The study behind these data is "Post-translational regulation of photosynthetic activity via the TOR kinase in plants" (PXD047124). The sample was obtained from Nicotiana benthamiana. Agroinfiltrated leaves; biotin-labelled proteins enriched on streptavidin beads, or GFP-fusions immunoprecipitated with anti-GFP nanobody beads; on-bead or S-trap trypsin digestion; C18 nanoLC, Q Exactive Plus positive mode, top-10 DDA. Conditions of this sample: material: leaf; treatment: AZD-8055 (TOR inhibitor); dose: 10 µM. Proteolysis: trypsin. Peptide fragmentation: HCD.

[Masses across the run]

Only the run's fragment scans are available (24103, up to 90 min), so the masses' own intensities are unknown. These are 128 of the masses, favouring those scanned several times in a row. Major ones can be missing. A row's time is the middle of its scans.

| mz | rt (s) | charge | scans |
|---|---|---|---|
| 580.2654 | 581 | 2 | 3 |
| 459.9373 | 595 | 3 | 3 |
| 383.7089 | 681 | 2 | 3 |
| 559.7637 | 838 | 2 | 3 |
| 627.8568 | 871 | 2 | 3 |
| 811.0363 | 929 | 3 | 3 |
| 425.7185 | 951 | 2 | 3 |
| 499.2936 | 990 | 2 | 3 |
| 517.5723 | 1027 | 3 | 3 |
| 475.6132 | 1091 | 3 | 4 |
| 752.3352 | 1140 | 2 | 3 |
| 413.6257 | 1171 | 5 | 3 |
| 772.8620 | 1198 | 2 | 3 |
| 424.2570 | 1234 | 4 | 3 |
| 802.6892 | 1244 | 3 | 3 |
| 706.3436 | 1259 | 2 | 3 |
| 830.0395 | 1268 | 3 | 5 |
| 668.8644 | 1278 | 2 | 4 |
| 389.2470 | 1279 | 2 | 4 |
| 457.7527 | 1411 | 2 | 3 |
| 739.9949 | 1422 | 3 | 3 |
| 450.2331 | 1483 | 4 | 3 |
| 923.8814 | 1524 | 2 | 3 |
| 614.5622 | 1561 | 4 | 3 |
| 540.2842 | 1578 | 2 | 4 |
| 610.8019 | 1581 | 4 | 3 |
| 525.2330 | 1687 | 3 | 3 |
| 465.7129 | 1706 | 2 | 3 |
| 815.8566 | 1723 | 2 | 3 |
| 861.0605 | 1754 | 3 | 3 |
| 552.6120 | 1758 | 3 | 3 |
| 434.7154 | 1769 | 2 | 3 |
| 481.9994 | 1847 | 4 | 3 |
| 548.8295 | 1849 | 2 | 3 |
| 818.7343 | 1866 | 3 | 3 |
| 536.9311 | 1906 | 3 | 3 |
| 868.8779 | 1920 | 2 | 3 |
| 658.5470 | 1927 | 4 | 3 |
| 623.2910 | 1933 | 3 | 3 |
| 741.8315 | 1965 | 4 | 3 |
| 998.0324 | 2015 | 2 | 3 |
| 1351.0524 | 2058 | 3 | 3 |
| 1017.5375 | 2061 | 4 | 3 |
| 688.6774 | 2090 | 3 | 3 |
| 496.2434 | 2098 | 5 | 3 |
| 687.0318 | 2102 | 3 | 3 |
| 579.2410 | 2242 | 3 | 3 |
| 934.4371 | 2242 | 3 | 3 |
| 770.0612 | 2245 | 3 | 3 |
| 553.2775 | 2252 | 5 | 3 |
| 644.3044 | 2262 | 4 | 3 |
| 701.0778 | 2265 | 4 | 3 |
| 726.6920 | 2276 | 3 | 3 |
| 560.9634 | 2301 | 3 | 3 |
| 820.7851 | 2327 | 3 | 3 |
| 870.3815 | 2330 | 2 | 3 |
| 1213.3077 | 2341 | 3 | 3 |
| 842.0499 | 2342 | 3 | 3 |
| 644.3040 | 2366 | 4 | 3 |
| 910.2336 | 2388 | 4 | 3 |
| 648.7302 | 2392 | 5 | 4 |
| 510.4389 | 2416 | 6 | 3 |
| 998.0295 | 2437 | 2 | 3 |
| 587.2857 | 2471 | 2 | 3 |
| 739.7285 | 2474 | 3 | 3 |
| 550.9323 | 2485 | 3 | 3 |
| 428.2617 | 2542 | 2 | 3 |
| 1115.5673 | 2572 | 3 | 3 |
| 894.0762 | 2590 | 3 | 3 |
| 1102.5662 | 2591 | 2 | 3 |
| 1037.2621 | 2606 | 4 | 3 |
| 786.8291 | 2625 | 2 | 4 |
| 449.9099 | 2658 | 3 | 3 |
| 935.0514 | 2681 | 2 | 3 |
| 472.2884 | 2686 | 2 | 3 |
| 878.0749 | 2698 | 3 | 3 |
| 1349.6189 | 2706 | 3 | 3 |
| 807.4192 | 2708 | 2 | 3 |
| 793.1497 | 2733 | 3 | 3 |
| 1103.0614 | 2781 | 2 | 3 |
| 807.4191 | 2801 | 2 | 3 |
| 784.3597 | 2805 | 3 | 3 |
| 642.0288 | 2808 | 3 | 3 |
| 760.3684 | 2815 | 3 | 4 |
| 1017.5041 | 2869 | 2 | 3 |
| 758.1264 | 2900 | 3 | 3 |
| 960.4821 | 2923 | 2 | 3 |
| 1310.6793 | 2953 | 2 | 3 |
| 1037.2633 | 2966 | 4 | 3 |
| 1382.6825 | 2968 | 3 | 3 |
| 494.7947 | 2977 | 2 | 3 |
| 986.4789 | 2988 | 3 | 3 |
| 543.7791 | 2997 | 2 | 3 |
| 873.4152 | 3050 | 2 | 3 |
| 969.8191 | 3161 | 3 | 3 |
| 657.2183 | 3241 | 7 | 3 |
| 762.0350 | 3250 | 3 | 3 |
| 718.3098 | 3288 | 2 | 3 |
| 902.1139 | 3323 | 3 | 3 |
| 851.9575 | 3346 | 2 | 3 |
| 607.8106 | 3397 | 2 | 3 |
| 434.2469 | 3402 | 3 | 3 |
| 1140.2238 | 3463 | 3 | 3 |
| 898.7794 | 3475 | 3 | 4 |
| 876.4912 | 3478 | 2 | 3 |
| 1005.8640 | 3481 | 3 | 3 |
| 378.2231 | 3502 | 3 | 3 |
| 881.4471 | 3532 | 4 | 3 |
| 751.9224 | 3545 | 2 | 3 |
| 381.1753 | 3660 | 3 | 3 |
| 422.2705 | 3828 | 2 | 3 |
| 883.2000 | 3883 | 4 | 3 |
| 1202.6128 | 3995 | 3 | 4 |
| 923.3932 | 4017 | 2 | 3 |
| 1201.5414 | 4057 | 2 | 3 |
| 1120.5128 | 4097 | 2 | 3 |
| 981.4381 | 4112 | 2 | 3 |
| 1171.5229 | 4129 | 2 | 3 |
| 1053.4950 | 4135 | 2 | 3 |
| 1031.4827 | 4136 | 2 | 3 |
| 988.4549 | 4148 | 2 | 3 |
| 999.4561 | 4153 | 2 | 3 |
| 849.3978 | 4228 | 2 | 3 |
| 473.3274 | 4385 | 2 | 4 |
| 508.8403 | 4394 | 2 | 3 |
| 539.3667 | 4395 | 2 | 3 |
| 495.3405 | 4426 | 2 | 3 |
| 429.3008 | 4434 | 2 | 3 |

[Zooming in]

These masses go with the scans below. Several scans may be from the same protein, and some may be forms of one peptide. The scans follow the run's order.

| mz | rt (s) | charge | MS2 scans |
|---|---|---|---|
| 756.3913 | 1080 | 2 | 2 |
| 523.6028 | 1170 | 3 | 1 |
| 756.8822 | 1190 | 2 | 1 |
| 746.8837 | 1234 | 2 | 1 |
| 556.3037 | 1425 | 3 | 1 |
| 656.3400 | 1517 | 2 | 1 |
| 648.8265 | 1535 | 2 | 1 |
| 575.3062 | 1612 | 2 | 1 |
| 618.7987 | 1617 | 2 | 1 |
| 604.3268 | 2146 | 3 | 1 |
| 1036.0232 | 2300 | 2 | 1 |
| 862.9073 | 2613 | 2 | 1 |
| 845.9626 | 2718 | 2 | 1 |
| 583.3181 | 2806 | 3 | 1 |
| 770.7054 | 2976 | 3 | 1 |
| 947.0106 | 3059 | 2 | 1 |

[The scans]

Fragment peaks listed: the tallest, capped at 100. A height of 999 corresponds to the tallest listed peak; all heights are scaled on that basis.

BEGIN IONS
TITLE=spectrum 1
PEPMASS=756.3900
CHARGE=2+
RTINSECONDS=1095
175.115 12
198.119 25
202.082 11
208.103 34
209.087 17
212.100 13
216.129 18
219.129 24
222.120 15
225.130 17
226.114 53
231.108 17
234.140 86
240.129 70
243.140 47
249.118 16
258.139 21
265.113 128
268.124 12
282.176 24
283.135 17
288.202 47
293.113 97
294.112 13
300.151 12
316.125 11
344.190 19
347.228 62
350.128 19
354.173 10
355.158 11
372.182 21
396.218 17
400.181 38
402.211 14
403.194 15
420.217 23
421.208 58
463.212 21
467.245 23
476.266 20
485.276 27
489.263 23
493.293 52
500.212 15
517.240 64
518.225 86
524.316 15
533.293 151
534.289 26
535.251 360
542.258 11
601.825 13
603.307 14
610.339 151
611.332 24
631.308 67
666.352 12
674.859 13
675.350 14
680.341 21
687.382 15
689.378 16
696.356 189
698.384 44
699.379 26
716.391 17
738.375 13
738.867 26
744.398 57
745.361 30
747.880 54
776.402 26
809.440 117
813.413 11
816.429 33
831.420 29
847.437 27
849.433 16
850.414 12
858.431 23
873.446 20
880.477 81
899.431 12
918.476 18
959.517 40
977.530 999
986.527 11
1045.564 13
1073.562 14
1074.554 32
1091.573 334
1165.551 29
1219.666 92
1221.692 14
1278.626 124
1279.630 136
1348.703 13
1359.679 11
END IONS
Labelled peaks: y3 +LSK 347.23, y5 +GE 533.29, y6 +Y 696.36, y7 +L 809.44, y8 +A 880.48, y9 +P 977.53, y10 +N 1091.57, y11 +K 1219.67, y11++ 610.34, y12 +E 1348.70, y12++ 674.86, b2 +YE 293.11, b3 +K 421.21, b4 +N 535.25, b7 +PAL 816.43, b10 +YGE 1165.55, b11 +L 1278.63, y7-H2O++ 396.22, y9-H2O 959.52, y10-H2O 1073.56, y10-NH3 1074.55, y11-NH3++ 601.83, y12-NH3++ 666.35, b3-H2O 403.19, b4-H2O 517.24, b4-NH3 518.23, b11-NH3++ 631.31, prec-NH3++ 747.88, b11 M+1 1279.63
Candidates:
1. YEKNPALYGELSK	firm, 99%

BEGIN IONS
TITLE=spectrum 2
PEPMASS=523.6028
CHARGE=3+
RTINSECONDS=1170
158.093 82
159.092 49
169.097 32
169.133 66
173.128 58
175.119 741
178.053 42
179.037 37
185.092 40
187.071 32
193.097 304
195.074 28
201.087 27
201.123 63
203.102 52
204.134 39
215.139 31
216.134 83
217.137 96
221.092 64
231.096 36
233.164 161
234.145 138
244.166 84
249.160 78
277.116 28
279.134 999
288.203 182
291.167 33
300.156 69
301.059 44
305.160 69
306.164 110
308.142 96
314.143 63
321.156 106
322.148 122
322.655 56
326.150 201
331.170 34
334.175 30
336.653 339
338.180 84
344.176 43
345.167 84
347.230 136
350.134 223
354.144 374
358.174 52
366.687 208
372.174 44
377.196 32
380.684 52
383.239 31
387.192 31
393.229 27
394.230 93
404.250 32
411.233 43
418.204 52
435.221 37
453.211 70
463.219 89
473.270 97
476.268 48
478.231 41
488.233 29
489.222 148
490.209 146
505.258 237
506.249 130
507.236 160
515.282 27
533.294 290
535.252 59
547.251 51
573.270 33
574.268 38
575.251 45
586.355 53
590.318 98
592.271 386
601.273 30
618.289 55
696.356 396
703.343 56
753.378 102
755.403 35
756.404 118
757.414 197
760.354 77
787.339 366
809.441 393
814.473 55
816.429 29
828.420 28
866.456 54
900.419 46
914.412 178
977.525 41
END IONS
Against scan 1, the neutral mass is about 57.02 Da heavier. Recurring here: that scan's y3, y5, y6, y7 and y9. Moved by the same mass: that scan's b2 to 350.13, b3 to 478.23, b4 to 592.27.
Labelled peaks: y2 +SK 234.15, y3 +L 347.23, y4 +E 476.27, y5 +G 533.29, y6 +Y 696.36, y7 +L 809.44, y9 +PA 977.53, b1 +[Carbamidomethyl]-Y 221.09, b2 +E 350.13, b3 +K 478.23, b4 +N 592.27, b5++ +P 345.17, b6 +A 760.35, b6++ 380.68, y2-H2O 216.13, y5-H2O 515.28, b4-H2O 574.27, b4-NH3 575.25, b5-NH3++ 336.65, b6-NH3++ 372.17, b12-NH3++ 703.34, a1 193.10, internal GEL 300.16, internal LYG 334.18, internal KNPA 411.23, internal LYGE 463.22
Candidates:
1. [Carbamidomethyl]-YEKNPALYGELSK	good, 85%
2. anything else	speculative, 15%

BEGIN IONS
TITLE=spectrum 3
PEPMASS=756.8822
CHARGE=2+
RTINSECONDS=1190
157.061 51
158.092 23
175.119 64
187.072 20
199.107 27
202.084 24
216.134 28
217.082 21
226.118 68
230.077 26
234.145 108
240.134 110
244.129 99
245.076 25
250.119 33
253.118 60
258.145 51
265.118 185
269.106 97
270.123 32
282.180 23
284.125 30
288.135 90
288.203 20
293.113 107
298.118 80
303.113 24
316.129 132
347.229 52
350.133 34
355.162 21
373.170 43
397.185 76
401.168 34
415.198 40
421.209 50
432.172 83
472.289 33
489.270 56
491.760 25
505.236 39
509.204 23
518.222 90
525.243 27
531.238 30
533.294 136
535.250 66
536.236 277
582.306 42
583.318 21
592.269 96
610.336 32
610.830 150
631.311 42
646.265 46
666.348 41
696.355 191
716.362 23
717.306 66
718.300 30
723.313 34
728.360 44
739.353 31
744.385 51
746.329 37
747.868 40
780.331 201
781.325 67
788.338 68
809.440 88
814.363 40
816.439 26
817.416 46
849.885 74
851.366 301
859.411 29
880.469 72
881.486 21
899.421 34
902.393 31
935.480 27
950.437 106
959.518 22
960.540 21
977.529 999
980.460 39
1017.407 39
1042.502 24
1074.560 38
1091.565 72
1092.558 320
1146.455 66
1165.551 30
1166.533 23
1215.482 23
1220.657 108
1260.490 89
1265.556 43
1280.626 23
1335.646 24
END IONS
Relative to scan 1, the neutral mass is about 0.98 Da heavier. Shared peaks include that scan's b2, b3, y3, y5, y6, y7, y8 and y9. Shifted by that mass: that scan's b4 to 536.24, b7 to 817.42, b10 to 1166.53, y10 to 1092.56, y11 to 1220.66.
Labelled peaks: y2 +SK 234.15, y3 +L 347.23, y5 +GE 533.29, y6 +Y 696.36, y7 +L 809.44, y8 +A 880.47, y9 +P 977.53, y9++ 489.27, y10 +N[Deamidated] 1092.56, y11 +K 1220.66, y11++ 610.83, b2 +YE 293.11, b3 +K 421.21, b4 +N[Deamidated] 536.24, b7 +PAL 817.42, b10 +YGE 1166.53, y2-H2O 216.13, y9-H2O 959.52, y10-H2O 1074.56, y12-H2O++ 666.35, b4-H2O 518.22, b11-H2O++ 631.31, a2 265.12, internal GE 187.07, internal EK-H2O 240.13, internal KN[Deamidated] 244.13, internal EK 258.15, internal PAL 282.18, internal N[Deamidated]PA 284.13, internal YGE 350.13, internal EKN[Deamidated]-H2O 355.16, internal EKN[Deamidated] 373.17
Candidates:
1. YEKN[Deamidated]PALYGELSK	firm, 99%

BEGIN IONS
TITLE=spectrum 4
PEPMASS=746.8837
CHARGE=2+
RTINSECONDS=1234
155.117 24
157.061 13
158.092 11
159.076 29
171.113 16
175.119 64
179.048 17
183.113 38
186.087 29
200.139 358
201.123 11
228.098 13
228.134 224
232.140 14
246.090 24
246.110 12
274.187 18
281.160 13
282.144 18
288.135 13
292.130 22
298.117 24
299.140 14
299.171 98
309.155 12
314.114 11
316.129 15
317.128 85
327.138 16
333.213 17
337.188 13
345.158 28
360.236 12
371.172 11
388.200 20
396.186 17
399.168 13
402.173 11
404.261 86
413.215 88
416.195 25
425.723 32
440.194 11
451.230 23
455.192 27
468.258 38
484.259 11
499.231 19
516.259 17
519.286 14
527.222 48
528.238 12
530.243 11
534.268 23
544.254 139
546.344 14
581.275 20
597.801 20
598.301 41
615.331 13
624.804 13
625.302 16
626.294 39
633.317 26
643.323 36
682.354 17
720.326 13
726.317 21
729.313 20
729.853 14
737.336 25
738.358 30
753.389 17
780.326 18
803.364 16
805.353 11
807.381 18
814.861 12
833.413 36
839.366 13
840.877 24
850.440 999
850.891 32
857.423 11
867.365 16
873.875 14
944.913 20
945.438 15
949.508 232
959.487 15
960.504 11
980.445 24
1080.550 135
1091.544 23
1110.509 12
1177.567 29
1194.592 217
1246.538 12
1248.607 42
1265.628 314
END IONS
Labelled peaks: y1 +R 175.12, y3 +KT 404.26, y4 +D 519.29, y5 +Y 682.35, y6 +A 753.39, y7 +P 850.44, y7++ 425.72, y8 +V 949.51, y9 +M 1080.55, y10 +N 1194.59, y10++ 597.80, y11 +A 1265.63, y11++ 633.32, b2 +NI 228.13, b3 +A 299.17, b4 +N 413.22, b5 +M 544.25, b6 +V 643.32, y1-NH3 158.09, y7-NH3 833.41, y10-NH3 1177.57, y11-NH3 1248.61, y11-NH3++ 624.80, b3-H2O 281.16, b3-NH3 282.14, b4-NH3 396.19, b6-NH3 626.29, a2 200.14, a5 516.26, a6 615.33, internal AN 186.09, internal NM 246.09, internal ANM 317.13, internal NMV 345.16, internal ANMV 416.20, y11-NH3++ M+1 625.30
Candidates:
1. NIANMVPAYDKTR	firm, 99%

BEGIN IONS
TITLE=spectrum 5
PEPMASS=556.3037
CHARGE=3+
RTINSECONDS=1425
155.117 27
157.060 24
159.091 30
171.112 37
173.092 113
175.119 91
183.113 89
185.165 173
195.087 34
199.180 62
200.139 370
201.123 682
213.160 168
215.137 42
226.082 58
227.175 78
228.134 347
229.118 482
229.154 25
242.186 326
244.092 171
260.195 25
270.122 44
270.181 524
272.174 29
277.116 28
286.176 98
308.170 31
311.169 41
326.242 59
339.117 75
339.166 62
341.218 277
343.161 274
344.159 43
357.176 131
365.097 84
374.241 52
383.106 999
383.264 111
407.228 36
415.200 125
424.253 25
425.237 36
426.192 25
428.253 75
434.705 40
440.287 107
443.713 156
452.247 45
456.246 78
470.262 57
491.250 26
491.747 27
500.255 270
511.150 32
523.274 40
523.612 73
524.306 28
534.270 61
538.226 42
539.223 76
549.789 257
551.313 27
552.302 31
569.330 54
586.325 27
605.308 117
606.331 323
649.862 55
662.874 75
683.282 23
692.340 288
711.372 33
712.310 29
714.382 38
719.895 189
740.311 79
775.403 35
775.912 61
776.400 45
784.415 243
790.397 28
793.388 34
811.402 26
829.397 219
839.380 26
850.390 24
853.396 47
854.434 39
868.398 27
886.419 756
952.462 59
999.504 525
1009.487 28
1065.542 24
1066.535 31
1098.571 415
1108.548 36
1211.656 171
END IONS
Labelled peaks: y2 +IK 260.20, y4 +GG 374.24, y5 +C[Carbamidomethyl] 534.27, y6 +A 605.31, y7 +S 692.34, y8 +H 829.40, y8++ 415.20, y9 +G 886.42, y9++ 443.71, y10 +I 999.50, y10++ 500.26, y11 +V 1098.57, y11++ 549.79, y12 +I 1211.66, y12++ 606.33, y13++ +I 662.87, y14++ +N 719.90, y15++ +E 784.42, b2 +VE 229.12, b3 +N 343.16, b4 +I 456.25, b5 +I 569.33, y2-H2O 242.19, y9-H2O++ 434.71, y10-H2O++ 491.25, y10-NH3++ 491.75, y15-H2O++ 775.40, b5-H2O 551.31, b5-NH3 552.30, a2 201.12, a4 428.25, internal IG 171.11, internal IV-CO 185.17, internal GH 195.09, internal II-CO 199.18, internal NI-CO 200.14, internal IV 213.16, internal EN-H2O 226.08, internal II 227.18, internal NI 228.13, internal EN 244.09, internal VIG 270.18, internal IGH 308.17, internal IIV 326.24, internal ENI-H2O 339.17, internal NII 341.22, internal ENI 357.18, internal IVIG 383.26, internal NIIV 440.29, internal ENII 470.26, y15-H2O++ M+1 775.91
Candidates:
1. VENIIVIGHSAC[Carbamidomethyl]GGIK	firm, 99%

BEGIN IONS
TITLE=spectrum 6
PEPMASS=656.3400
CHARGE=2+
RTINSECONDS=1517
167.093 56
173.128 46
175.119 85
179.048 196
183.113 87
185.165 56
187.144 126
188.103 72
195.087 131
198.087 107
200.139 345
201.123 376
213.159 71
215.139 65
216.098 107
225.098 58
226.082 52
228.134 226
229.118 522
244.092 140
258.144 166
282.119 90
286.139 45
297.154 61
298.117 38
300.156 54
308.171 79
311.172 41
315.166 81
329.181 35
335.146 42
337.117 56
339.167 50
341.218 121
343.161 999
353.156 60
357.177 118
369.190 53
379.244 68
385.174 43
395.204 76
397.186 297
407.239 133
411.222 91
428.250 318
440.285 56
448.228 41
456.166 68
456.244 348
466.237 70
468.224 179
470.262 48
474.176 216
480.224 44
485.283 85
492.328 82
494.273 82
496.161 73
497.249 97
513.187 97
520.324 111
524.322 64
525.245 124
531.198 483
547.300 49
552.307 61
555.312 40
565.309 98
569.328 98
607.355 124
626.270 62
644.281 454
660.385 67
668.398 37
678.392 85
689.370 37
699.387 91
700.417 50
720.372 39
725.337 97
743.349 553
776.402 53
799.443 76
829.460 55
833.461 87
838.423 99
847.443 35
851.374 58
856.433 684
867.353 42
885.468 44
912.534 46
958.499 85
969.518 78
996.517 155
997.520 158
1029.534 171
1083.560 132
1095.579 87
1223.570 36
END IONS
Against scan 5, this peptide measures about 355.22 Da lighter. Recurring here: scan 5's b2, b3, b4 and b5. Moved by the same mass: scan 5's y5 to 179.05 (y1 here), y7 to 337.12 (y3 here), y8 to 474.18 (y4 here), y9 to 531.20 (y5 here), y10 to 644.28 (y6 here).
Labelled peaks: y1 +C[Carbamidomethyl] 179.05, y3 +SA 337.12, y4 +H 474.18, y5 +G 531.20, y6 +I 644.28, y7 +V 743.35, y8 +I 856.43, y9 +I 969.52, y10 +N 1083.56, b2 +VE 229.12, b3 +N 343.16, b4 +I 456.24, b5 +I 569.33, b6 +V 668.40, y4-H2O 456.17, y5-H2O 513.19, y6-H2O 626.27, y7-H2O 725.34, y8-H2O 838.42, b5-NH3 552.31, a2 201.12, a3 315.17, a4 428.25, internal GH-CO 167.09, internal IV-CO 185.17, internal GH 195.09, internal NI-CO 200.14, internal IV 213.16, internal EN-CO 216.10, internal HS 225.10, internal EN-H2O 226.08, internal NI 228.13, internal EN 244.09, internal GHS 282.12, internal IGH 308.17, internal ENI-H2O 339.17, internal NII 341.22, internal GHSA 353.16, internal ENI 357.18, internal IGHS 395.20, internal VIGH 407.24, internal NIIV 440.29, internal ENII 470.26
Candidates:
1. VENIIVIGHSAC[Carbamidomethyl]	good, 95%

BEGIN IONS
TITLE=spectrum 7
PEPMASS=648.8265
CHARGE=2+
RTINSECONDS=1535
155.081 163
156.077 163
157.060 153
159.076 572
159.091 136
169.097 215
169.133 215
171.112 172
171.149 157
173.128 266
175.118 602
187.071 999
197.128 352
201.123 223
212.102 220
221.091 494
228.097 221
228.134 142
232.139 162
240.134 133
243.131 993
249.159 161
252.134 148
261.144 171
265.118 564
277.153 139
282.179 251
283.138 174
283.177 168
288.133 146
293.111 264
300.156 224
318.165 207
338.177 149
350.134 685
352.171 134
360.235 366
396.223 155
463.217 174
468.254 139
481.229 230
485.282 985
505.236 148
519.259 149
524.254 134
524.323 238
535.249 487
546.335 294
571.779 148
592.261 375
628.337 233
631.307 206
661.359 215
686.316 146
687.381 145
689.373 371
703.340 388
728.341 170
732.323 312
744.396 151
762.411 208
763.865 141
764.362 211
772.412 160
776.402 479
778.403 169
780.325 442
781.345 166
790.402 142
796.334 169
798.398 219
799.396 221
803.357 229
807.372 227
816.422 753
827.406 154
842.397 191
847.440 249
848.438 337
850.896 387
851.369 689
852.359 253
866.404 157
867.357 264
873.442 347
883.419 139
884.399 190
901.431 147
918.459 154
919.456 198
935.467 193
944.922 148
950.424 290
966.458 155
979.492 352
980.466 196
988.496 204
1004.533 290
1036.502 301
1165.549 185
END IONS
Compared with scan 1, this peptide measures about 215.13 Da lighter. Recurring here: that scan's b2, b4, b7 and b10. Moved by the same mass: scan 1's y5 to 318.17 (y3 here), y6 to 481.23 (y4 here), y11 to 1004.53 (y9 here).
Labelled peaks: y2 +EL 261.14, y3 +G 318.17, y4 +Y 481.23, y9 1004.53, b2 +YE 293.11, b4 +KN 535.25, b6 +PA 703.34, b6++ 352.17, b7 +L 816.42, b8 +Y 979.49, b9 +G 1036.50, b10 +E 1165.55, y2-H2O 243.13, y3-H2O 300.16, y4-H2O 463.22, y7-H2O 744.40, b6-NH3 686.32, b7-NH3 799.40, a2 265.12, internal PAL 282.18, internal NPA 283.14, internal YGE 350.13, internal NPAL 396.22, internal PALYGE 631.31
Candidates:
1. YEKNPALYGEL	firm, 99%

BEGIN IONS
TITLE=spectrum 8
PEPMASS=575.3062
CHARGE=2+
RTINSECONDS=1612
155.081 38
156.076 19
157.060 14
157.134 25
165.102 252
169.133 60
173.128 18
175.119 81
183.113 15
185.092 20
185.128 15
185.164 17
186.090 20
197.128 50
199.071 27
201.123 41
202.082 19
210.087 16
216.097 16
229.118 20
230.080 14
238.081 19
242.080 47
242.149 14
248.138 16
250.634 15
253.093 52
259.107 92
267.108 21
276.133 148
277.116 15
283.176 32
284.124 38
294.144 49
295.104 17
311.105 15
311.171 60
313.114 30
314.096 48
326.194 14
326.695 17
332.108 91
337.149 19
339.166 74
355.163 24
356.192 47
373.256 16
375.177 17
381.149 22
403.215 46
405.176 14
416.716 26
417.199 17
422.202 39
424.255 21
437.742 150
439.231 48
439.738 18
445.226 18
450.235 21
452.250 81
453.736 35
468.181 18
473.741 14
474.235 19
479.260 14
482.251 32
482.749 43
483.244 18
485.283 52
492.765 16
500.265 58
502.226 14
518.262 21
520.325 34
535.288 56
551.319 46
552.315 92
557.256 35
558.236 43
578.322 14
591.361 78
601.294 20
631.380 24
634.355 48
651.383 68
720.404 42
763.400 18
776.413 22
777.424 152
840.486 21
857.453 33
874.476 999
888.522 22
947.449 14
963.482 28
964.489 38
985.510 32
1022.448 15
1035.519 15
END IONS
Labelled peaks: y1 +R 175.12, y3 +VV 373.26, y4 +F 520.33, y5 +A 591.36, y6 +E 720.40, y7 +G 777.42, y8 +P 874.48, y8++ 437.74, b2 +FQ 276.13, y8-NH3 857.45, y9-NH3 985.51, y9-H2O++ 492.77, b2-NH3 259.11, a2 248.14, internal PGE 284.12, internal PGEA 355.16, internal GEAF 405.18, internal PGEAF 502.23, internal PGEAFV 601.29
Candidates:
1. FQPGEAFVVR	firm, 99%

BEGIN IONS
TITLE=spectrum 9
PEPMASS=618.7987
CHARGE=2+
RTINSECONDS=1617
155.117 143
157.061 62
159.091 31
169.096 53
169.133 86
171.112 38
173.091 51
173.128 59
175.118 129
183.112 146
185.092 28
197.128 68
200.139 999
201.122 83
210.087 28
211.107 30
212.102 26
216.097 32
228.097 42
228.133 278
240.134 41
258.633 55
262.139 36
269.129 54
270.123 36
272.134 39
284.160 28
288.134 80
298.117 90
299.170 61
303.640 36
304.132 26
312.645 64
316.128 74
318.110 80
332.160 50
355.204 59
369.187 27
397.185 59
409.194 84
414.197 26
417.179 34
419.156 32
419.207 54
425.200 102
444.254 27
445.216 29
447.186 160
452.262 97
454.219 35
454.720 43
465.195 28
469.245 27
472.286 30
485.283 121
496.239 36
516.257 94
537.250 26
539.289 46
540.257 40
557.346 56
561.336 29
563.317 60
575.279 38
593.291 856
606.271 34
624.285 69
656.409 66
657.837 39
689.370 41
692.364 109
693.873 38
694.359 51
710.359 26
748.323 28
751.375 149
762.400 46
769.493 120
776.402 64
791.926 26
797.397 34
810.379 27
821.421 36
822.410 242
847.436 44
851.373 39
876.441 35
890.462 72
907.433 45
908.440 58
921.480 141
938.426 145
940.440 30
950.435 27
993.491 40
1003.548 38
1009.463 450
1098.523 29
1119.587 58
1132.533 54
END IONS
Relative to scan 4, the neutral mass is about 256.17 Da lighter. The peaks in common include scan 4's b2 and b3. Shifted by that mass: scan 4's y10 to 938.43 (y8 here), y11 to 1009.46 (y9 here).
Labelled peaks: y2 +DK 262.14, y3 +Y 425.20, y4 +A 496.24, y5 +P 593.29, y6 +V 692.36, y8 +N[Deamidated]M 938.43, y9 +A 1009.46, b2 +NI 228.13, b3 +A 299.17, b4 +N[Deamidated] 414.20, y5-H2O 575.28, b2-NH3 211.11, a2 200.14, internal AN[Deamidated]M 318.11, internal PAY 332.16, internal AN[Deamidated]MV 417.18, internal PAYD 447.19
Candidates:
1. NIAN[Deamidated]MVPAYDK	firm, 99%

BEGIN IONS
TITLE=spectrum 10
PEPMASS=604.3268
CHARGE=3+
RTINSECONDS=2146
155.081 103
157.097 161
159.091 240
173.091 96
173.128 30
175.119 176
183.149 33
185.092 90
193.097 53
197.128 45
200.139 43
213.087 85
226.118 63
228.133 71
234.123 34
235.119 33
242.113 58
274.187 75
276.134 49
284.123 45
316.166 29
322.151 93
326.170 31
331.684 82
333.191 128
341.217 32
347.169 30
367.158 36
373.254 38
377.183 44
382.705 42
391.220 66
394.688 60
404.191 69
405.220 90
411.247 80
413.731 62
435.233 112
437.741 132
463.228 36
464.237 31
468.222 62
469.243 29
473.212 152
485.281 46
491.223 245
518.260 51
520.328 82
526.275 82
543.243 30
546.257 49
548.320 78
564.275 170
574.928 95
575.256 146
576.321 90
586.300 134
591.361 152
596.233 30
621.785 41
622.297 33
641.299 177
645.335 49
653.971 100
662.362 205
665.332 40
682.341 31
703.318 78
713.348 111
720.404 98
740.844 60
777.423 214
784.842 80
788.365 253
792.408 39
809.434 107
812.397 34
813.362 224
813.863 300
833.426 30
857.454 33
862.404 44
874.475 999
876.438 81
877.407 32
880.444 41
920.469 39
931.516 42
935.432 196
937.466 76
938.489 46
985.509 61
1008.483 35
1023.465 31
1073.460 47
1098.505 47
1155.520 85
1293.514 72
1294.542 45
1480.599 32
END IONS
Relative to scan 8, this peptide measures about 661.36 Da heavier. The peaks in common include scan 8's y1, y3, y4, y5, y6, y7, y8 and y8++.
Labelled peaks: y1 +R 175.12, y2 +V 274.19, y3 +V 373.25, y4 +F 520.33, y5 +A 591.36, y6 +E 720.40, y7 +G 777.42, y8 +P 874.48, y8++ 437.74, y15++ 857.45, b2 +PS 185.09, b3 +H 322.15, b4 +I 435.23, b5 +L 548.32, b6 +N 662.36, b6++ 331.68, b7 +F 809.43, b7++ 405.22, b8++ +Q 469.24, y9-NH3 985.51, b6-NH3 645.34, b7-NH3 792.41, b8-NH3 920.47, a2 157.10, internal PGE 284.12, internal ILN 341.22
Candidates:
1. PSHILNFQPGEAFVVR	firm, 99%

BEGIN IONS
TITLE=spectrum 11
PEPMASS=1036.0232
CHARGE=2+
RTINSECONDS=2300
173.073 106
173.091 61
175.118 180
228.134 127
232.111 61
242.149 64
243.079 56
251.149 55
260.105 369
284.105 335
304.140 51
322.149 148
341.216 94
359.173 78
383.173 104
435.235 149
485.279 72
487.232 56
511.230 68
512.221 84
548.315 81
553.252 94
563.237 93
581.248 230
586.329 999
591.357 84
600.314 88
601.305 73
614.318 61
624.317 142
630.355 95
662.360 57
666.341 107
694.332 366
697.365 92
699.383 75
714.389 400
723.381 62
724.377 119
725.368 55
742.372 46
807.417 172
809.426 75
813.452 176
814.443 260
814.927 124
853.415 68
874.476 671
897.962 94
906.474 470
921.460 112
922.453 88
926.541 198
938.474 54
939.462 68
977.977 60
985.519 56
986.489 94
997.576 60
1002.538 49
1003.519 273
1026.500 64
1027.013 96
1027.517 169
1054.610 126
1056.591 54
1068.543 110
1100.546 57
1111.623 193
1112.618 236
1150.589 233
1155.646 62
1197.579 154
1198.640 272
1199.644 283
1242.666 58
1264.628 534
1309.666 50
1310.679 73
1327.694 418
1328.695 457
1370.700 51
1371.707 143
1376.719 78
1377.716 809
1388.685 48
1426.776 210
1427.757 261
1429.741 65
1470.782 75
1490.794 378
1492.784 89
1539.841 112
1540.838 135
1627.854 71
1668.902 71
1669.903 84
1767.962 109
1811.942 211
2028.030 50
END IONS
Against scan 10, this peptide measures about 260.07 Da heavier. Shared peaks include scan 10's y1, y5 and y8.
Labelled peaks: y1 +R 175.12, y5 591.36, y8 +PGE 874.48, y9 +Q[Deamidated] 1003.52, y10 +F 1150.59, y11 +N 1264.63, y12 +L 1377.72, y13 +I 1490.79, y14 +H 1627.85, y16 +PS 1811.94, y16++ 906.47, y17++ +C[Carbamidomethyl] 986.49, b2 +VC[Carbamidomethyl] 260.11, b5 +PSH 581.25, b6 +I 694.33, b7 +L 807.42, b8 +N 921.46, b10 +FQ[Deamidated] 1197.58, y16-NH3++ 897.96, y17-NH3++ 977.98, b5-H2O 563.24, a2 232.11, a5 553.25, a6 666.34, prec-H2O++ 1027.01, prec-NH3++ 1027.52, internal LN 228.13, internal HI 251.15, internal PSH-H2O 304.14, internal PSH 322.15, internal ILN 341.22, internal PSHI 435.24, internal PSHIL 548.32, internal PSHILN 662.36
Candidates:
1. VC[Carbamidomethyl]PSHILNFQ[Deamidated]PGEAFVVR	firm, 99%

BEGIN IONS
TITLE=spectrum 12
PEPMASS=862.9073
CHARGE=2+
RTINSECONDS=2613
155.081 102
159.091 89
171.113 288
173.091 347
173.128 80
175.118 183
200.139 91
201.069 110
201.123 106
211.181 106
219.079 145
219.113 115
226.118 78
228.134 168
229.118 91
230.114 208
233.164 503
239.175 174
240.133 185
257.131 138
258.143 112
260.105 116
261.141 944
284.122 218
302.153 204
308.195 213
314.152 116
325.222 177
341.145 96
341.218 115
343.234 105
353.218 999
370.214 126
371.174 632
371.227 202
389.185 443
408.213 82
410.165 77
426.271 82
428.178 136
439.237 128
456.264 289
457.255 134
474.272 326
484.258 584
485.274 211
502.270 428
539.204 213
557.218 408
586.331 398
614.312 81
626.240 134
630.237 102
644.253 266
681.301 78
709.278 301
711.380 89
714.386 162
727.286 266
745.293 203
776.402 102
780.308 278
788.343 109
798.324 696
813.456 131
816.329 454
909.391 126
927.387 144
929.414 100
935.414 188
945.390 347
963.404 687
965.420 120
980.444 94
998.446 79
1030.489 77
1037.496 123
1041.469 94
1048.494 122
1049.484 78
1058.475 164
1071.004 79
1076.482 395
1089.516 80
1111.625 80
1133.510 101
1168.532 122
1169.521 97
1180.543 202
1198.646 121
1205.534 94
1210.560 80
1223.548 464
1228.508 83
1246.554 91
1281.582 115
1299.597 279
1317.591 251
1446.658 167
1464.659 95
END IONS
Labelled peaks: y2 +IE 261.14, y3 +F 408.21, y12 1223.55, b2 +GL 171.11, b3 +M 302.15, b4 +S 389.19, b5 +L 502.27, b11 1058.48, b13 +ST 1246.55, b14 +A 1317.59, b15 +F 1464.66, y12-H2O 1205.53, b4-H2O 371.17, b5-H2O 484.26, b14-H2O 1299.60, b15-H2O 1446.66, a5 474.27, a11 1030.49, internal PAD 284.12, internal PADG 341.15, internal PADGS 428.18, internal PADGSE 557.22
Candidates:
1. GLMSLPADGSESTAFIE	firm, 99%

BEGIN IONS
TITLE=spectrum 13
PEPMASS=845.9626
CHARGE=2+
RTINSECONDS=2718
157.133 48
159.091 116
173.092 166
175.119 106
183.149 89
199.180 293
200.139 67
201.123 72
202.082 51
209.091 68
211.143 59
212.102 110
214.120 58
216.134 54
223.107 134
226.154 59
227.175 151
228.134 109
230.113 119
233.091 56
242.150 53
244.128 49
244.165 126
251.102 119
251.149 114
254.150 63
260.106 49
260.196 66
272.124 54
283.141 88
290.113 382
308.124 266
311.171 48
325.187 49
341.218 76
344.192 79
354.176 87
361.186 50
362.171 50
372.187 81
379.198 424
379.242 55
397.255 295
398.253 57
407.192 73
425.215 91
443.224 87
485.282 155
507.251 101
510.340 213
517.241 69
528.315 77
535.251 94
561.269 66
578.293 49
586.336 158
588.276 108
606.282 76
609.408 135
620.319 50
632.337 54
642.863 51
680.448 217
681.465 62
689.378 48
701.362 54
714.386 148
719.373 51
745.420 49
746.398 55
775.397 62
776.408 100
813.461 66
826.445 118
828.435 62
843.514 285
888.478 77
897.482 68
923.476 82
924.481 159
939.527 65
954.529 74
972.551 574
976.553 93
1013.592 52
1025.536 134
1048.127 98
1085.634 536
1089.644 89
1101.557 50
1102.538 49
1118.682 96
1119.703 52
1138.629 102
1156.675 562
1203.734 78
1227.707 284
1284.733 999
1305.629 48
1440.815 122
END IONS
Labelled peaks: y2 +LK 260.20, y3 +H 397.26, y4 +L 510.34, y5 +V 609.41, y6 +A 680.45, y7 +Y 843.51, y8 +E 972.55, y9 +I 1085.63, y10 +A 1156.68, y11 +A 1227.71, y12 +G 1284.73, y12++ 642.86, y14 +GV 1440.82, b2 +YS 251.10, b3 +G 308.12, b4 +V 407.19, b6 +GA 535.25, b7 +A 606.28, b8 +I 719.37, y3-H2O 379.24, b2-H2O 233.09, b3-H2O 290.11, b6-H2O 517.24, b7-H2O 588.28, b8-H2O 701.36, a2 223.11, a4 379.20, a7 578.29, internal GVG 214.12, internal VGA 228.13, internal SGV 244.13, internal LH 251.15
Candidates:
1. YSGVGAAIEYAVLHLK	firm, 99%

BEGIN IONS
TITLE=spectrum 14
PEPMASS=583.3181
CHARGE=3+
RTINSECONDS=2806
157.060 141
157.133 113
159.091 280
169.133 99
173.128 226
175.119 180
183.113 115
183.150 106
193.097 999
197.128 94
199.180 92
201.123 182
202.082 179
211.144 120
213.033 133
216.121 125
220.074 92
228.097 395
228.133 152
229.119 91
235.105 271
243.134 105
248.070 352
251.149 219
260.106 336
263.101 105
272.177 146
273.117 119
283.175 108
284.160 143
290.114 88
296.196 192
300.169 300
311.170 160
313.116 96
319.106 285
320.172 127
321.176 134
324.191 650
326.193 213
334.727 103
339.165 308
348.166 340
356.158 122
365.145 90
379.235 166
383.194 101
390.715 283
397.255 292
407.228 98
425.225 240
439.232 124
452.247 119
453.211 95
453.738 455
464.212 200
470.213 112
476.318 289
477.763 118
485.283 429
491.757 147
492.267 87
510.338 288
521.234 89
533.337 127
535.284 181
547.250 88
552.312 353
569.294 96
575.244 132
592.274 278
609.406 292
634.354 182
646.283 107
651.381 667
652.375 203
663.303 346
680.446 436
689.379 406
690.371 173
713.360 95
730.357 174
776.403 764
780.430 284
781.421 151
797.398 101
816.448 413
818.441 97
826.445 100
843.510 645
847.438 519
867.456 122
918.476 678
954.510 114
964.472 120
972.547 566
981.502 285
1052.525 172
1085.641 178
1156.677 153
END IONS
Compared with scan 13, this peptide measures about 57.02 Da heavier. The peaks in common include scan 13's y3, y4, y5, y6, y7, y8, y9 and y10. Moved by the same mass: that scan's b3 to 365.15, b4 to 464.21, b6 to 592.27, b7 to 663.30, b8 to 776.40.
Labelled peaks: y3 +HLK 397.26, y4 +L 510.34, y5 +V 609.41, y6 +A 680.45, y7 +Y 843.51, y8 +E 972.55, y9 +I 1085.64, y10 +A 1156.68, b3 +[Carbamidomethyl]-YSG 365.15, b4 +V 464.21, b5 +G 521.23, b6 +A 592.27, b7 +A 663.30, b8 +I 776.40, y12-NH3++ 634.35, b2-H2O 290.11, a1 193.10, internal VGA 228.13
Candidates:
1. [Carbamidomethyl]-YSGVGAAIEYAVLHLK	fair, 70%
2. anything else	speculative, 30%

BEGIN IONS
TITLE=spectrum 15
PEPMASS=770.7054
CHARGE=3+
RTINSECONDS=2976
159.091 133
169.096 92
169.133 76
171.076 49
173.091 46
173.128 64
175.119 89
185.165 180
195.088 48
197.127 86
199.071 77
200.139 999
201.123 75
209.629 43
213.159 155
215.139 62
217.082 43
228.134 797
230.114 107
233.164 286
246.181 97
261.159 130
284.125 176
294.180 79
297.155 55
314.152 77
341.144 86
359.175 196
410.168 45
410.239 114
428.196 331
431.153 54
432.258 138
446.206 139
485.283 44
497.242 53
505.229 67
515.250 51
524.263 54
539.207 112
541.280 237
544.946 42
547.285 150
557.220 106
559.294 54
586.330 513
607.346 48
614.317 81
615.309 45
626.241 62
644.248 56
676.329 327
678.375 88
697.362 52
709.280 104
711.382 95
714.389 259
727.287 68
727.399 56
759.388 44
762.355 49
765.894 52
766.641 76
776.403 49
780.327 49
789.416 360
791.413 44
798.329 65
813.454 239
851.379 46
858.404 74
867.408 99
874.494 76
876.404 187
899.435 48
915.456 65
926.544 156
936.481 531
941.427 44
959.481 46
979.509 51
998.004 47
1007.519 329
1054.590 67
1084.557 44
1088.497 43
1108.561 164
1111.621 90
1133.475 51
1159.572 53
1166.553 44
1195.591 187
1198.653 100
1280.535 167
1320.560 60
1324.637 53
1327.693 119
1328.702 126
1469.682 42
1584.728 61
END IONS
Labelled peaks: y2 +VK 246.18, y3 +W 432.26, y4 +D 547.29, y5 +E 676.33, y6 +I 789.42, y7 +F 936.48, y8 +A 1007.52, y9 +T 1108.56, y10 +S 1195.59, y11 +E 1324.64, y16++ 876.40, b2 +[Carbamidomethyl]-GL 228.13, b3 +M 359.18, b4 +S 446.21, b5 +L 559.29, b9 899.44, y16-H2O++ 867.41, b4-H2O 428.20, b5-H2O 541.28, a2 200.14, internal PA 169.10, internal TA 173.09, internal SL-CO 173.13, internal SE-H2O 199.07, internal SL 201.12, internal SE 217.08, internal FI-CO 233.16, internal FI 261.16, internal PAD 284.13, internal PADG 341.14, internal EDW 431.15, internal FIED 505.23, internal PADGSE 557.22, imm(W) 159.09
Candidates:
1. [Carbamidomethyl]-GLMSLPADGSESTAFIEDWVK	fair, 75%
2. anything else	speculative, 25%

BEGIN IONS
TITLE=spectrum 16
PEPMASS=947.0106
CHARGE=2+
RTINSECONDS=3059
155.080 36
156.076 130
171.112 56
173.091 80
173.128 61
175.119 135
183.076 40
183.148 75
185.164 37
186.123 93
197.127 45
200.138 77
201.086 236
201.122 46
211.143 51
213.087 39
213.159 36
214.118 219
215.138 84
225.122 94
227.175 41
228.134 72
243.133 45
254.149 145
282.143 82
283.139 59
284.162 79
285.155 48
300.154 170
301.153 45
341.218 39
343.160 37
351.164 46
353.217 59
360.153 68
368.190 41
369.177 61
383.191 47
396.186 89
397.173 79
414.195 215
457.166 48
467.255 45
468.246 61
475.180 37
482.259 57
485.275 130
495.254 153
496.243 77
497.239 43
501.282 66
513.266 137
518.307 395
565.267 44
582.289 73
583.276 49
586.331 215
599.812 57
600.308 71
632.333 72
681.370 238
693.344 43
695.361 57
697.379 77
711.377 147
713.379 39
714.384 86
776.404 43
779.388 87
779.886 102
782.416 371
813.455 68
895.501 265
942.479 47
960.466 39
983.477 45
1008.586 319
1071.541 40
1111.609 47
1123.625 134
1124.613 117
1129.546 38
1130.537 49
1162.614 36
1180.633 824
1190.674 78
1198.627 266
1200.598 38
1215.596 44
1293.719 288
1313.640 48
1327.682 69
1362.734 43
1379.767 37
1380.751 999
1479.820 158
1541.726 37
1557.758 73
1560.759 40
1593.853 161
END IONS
Labelled peaks: y1 +R 175.12, y4 +PFV 518.31, y5 +Y 681.37, y6 +T 782.42, y7 +L 895.50, y8 +L 1008.59, y9 +N[Deamidated] 1123.63, y10 +G 1180.63, y11 +L 1293.72, y12 +S 1380.75, y13 +V 1479.82, y14 +N 1593.85, b2 +EA 201.09, b3 +V 300.15, b4 +N 414.20, b5 +V 513.27, b7 +SL 713.38, b11 1111.61, y4-NH3 501.28, y10-H2O 1162.61, y12-H2O 1362.73, b2-H2O 183.08, b3-H2O 282.14, b4-H2O 396.19, b4-NH3 397.17, b5-H2O 495.25, b5-NH3 496.24, b6-H2O 582.29, b6-NH3 583.28, a2 173.09, internal AV 171.11, internal SL-CO 173.13, internal VN-CO 186.12, internal LT-H2O 197.13, internal SL 201.12, internal VN 214.12, internal LT 215.14, internal LL 227.18, internal NVS-H2O 283.14, internal AVN 285.16, internal NVS 301.15
Candidates:
1. EAVNVSLGN[Deamidated]LLTYPFVR	firm, 99%

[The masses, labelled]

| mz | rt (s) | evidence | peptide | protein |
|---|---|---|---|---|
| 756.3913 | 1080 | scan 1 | YEKNPALYGELSK | Carbonic anhydrase, chloroplastic (P27141) |
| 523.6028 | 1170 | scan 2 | [Carbamidomethyl]-YEKNPALYGELSK | Carbonic anhydrase, chloroplastic (P27141) |
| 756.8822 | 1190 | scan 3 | YEKN[Deamidated]PALYGELSK | Carbonic anhydrase, chloroplastic (P27141) |
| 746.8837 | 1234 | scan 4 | NIANMVPAYDKTR | Carbonic anhydrase, chloroplastic (P27141) |
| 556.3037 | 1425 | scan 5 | VENIIVIGHSAC[Carbamidomethyl]GGIK | a variant or close relative of Carbonic anhydrase, chloroplastic (P27141) |
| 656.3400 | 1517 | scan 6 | VENIIVIGHSAC[Carbamidomethyl] | a variant or close relative of Carbonic anhydrase, chloroplastic (P27141) |
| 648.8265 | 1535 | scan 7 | YEKNPALYGEL | Carbonic anhydrase, chloroplastic (P27141) |
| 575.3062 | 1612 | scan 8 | FQPGEAFVVR | Carbonic anhydrase, chloroplastic (P27141) |
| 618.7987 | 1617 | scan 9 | NIAN[Deamidated]MVPAYDK | Carbonic anhydrase, chloroplastic (P27141) |
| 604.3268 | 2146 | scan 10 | PSHILNFQPGEAFVVR | a variant or close relative of Carbonic anhydrase, chloroplastic (P27141) |
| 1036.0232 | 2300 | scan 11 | VC[Carbamidomethyl]PSHILNFQ[Deamidated]PGEAFVVR | a variant or close relative of Carbonic anhydrase, chloroplastic (P27141) |
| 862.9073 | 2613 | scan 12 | GLMSLPADGSESTAFIE | Carbonic anhydrase, chloroplastic (P27141) |
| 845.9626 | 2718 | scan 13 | YSGVGAAIEYAVLHLK | Carbonic anhydrase, chloroplastic (P27141) |
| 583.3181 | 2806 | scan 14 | [Carbamidomethyl]-YSGVGAAIEYAVLHLK (uncertain) | Carbonic anhydrase, chloroplastic (P27141), if the peptide is right |
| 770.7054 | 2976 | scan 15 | [Carbamidomethyl]-GLMSLPADGSESTAFIEDWVK (uncertain) | Carbonic anhydrase, chloroplastic (P27141), if the peptide is right |
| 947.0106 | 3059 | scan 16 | EAVNVSLGN[Deamidated]LLTYPFVR | Carbonic anhydrase, chloroplastic (P27141) |

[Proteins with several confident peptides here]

- Scans 1, 2, 3, 4, 5, 6, 7, 8, 9, 10, 11, 12, 13 and 16: 12 peptides of Carbonic anhydrase, chloroplastic (P27141, Nicotiana tabacum) or of its close relatives. Scans 14 and 15 may belong here too.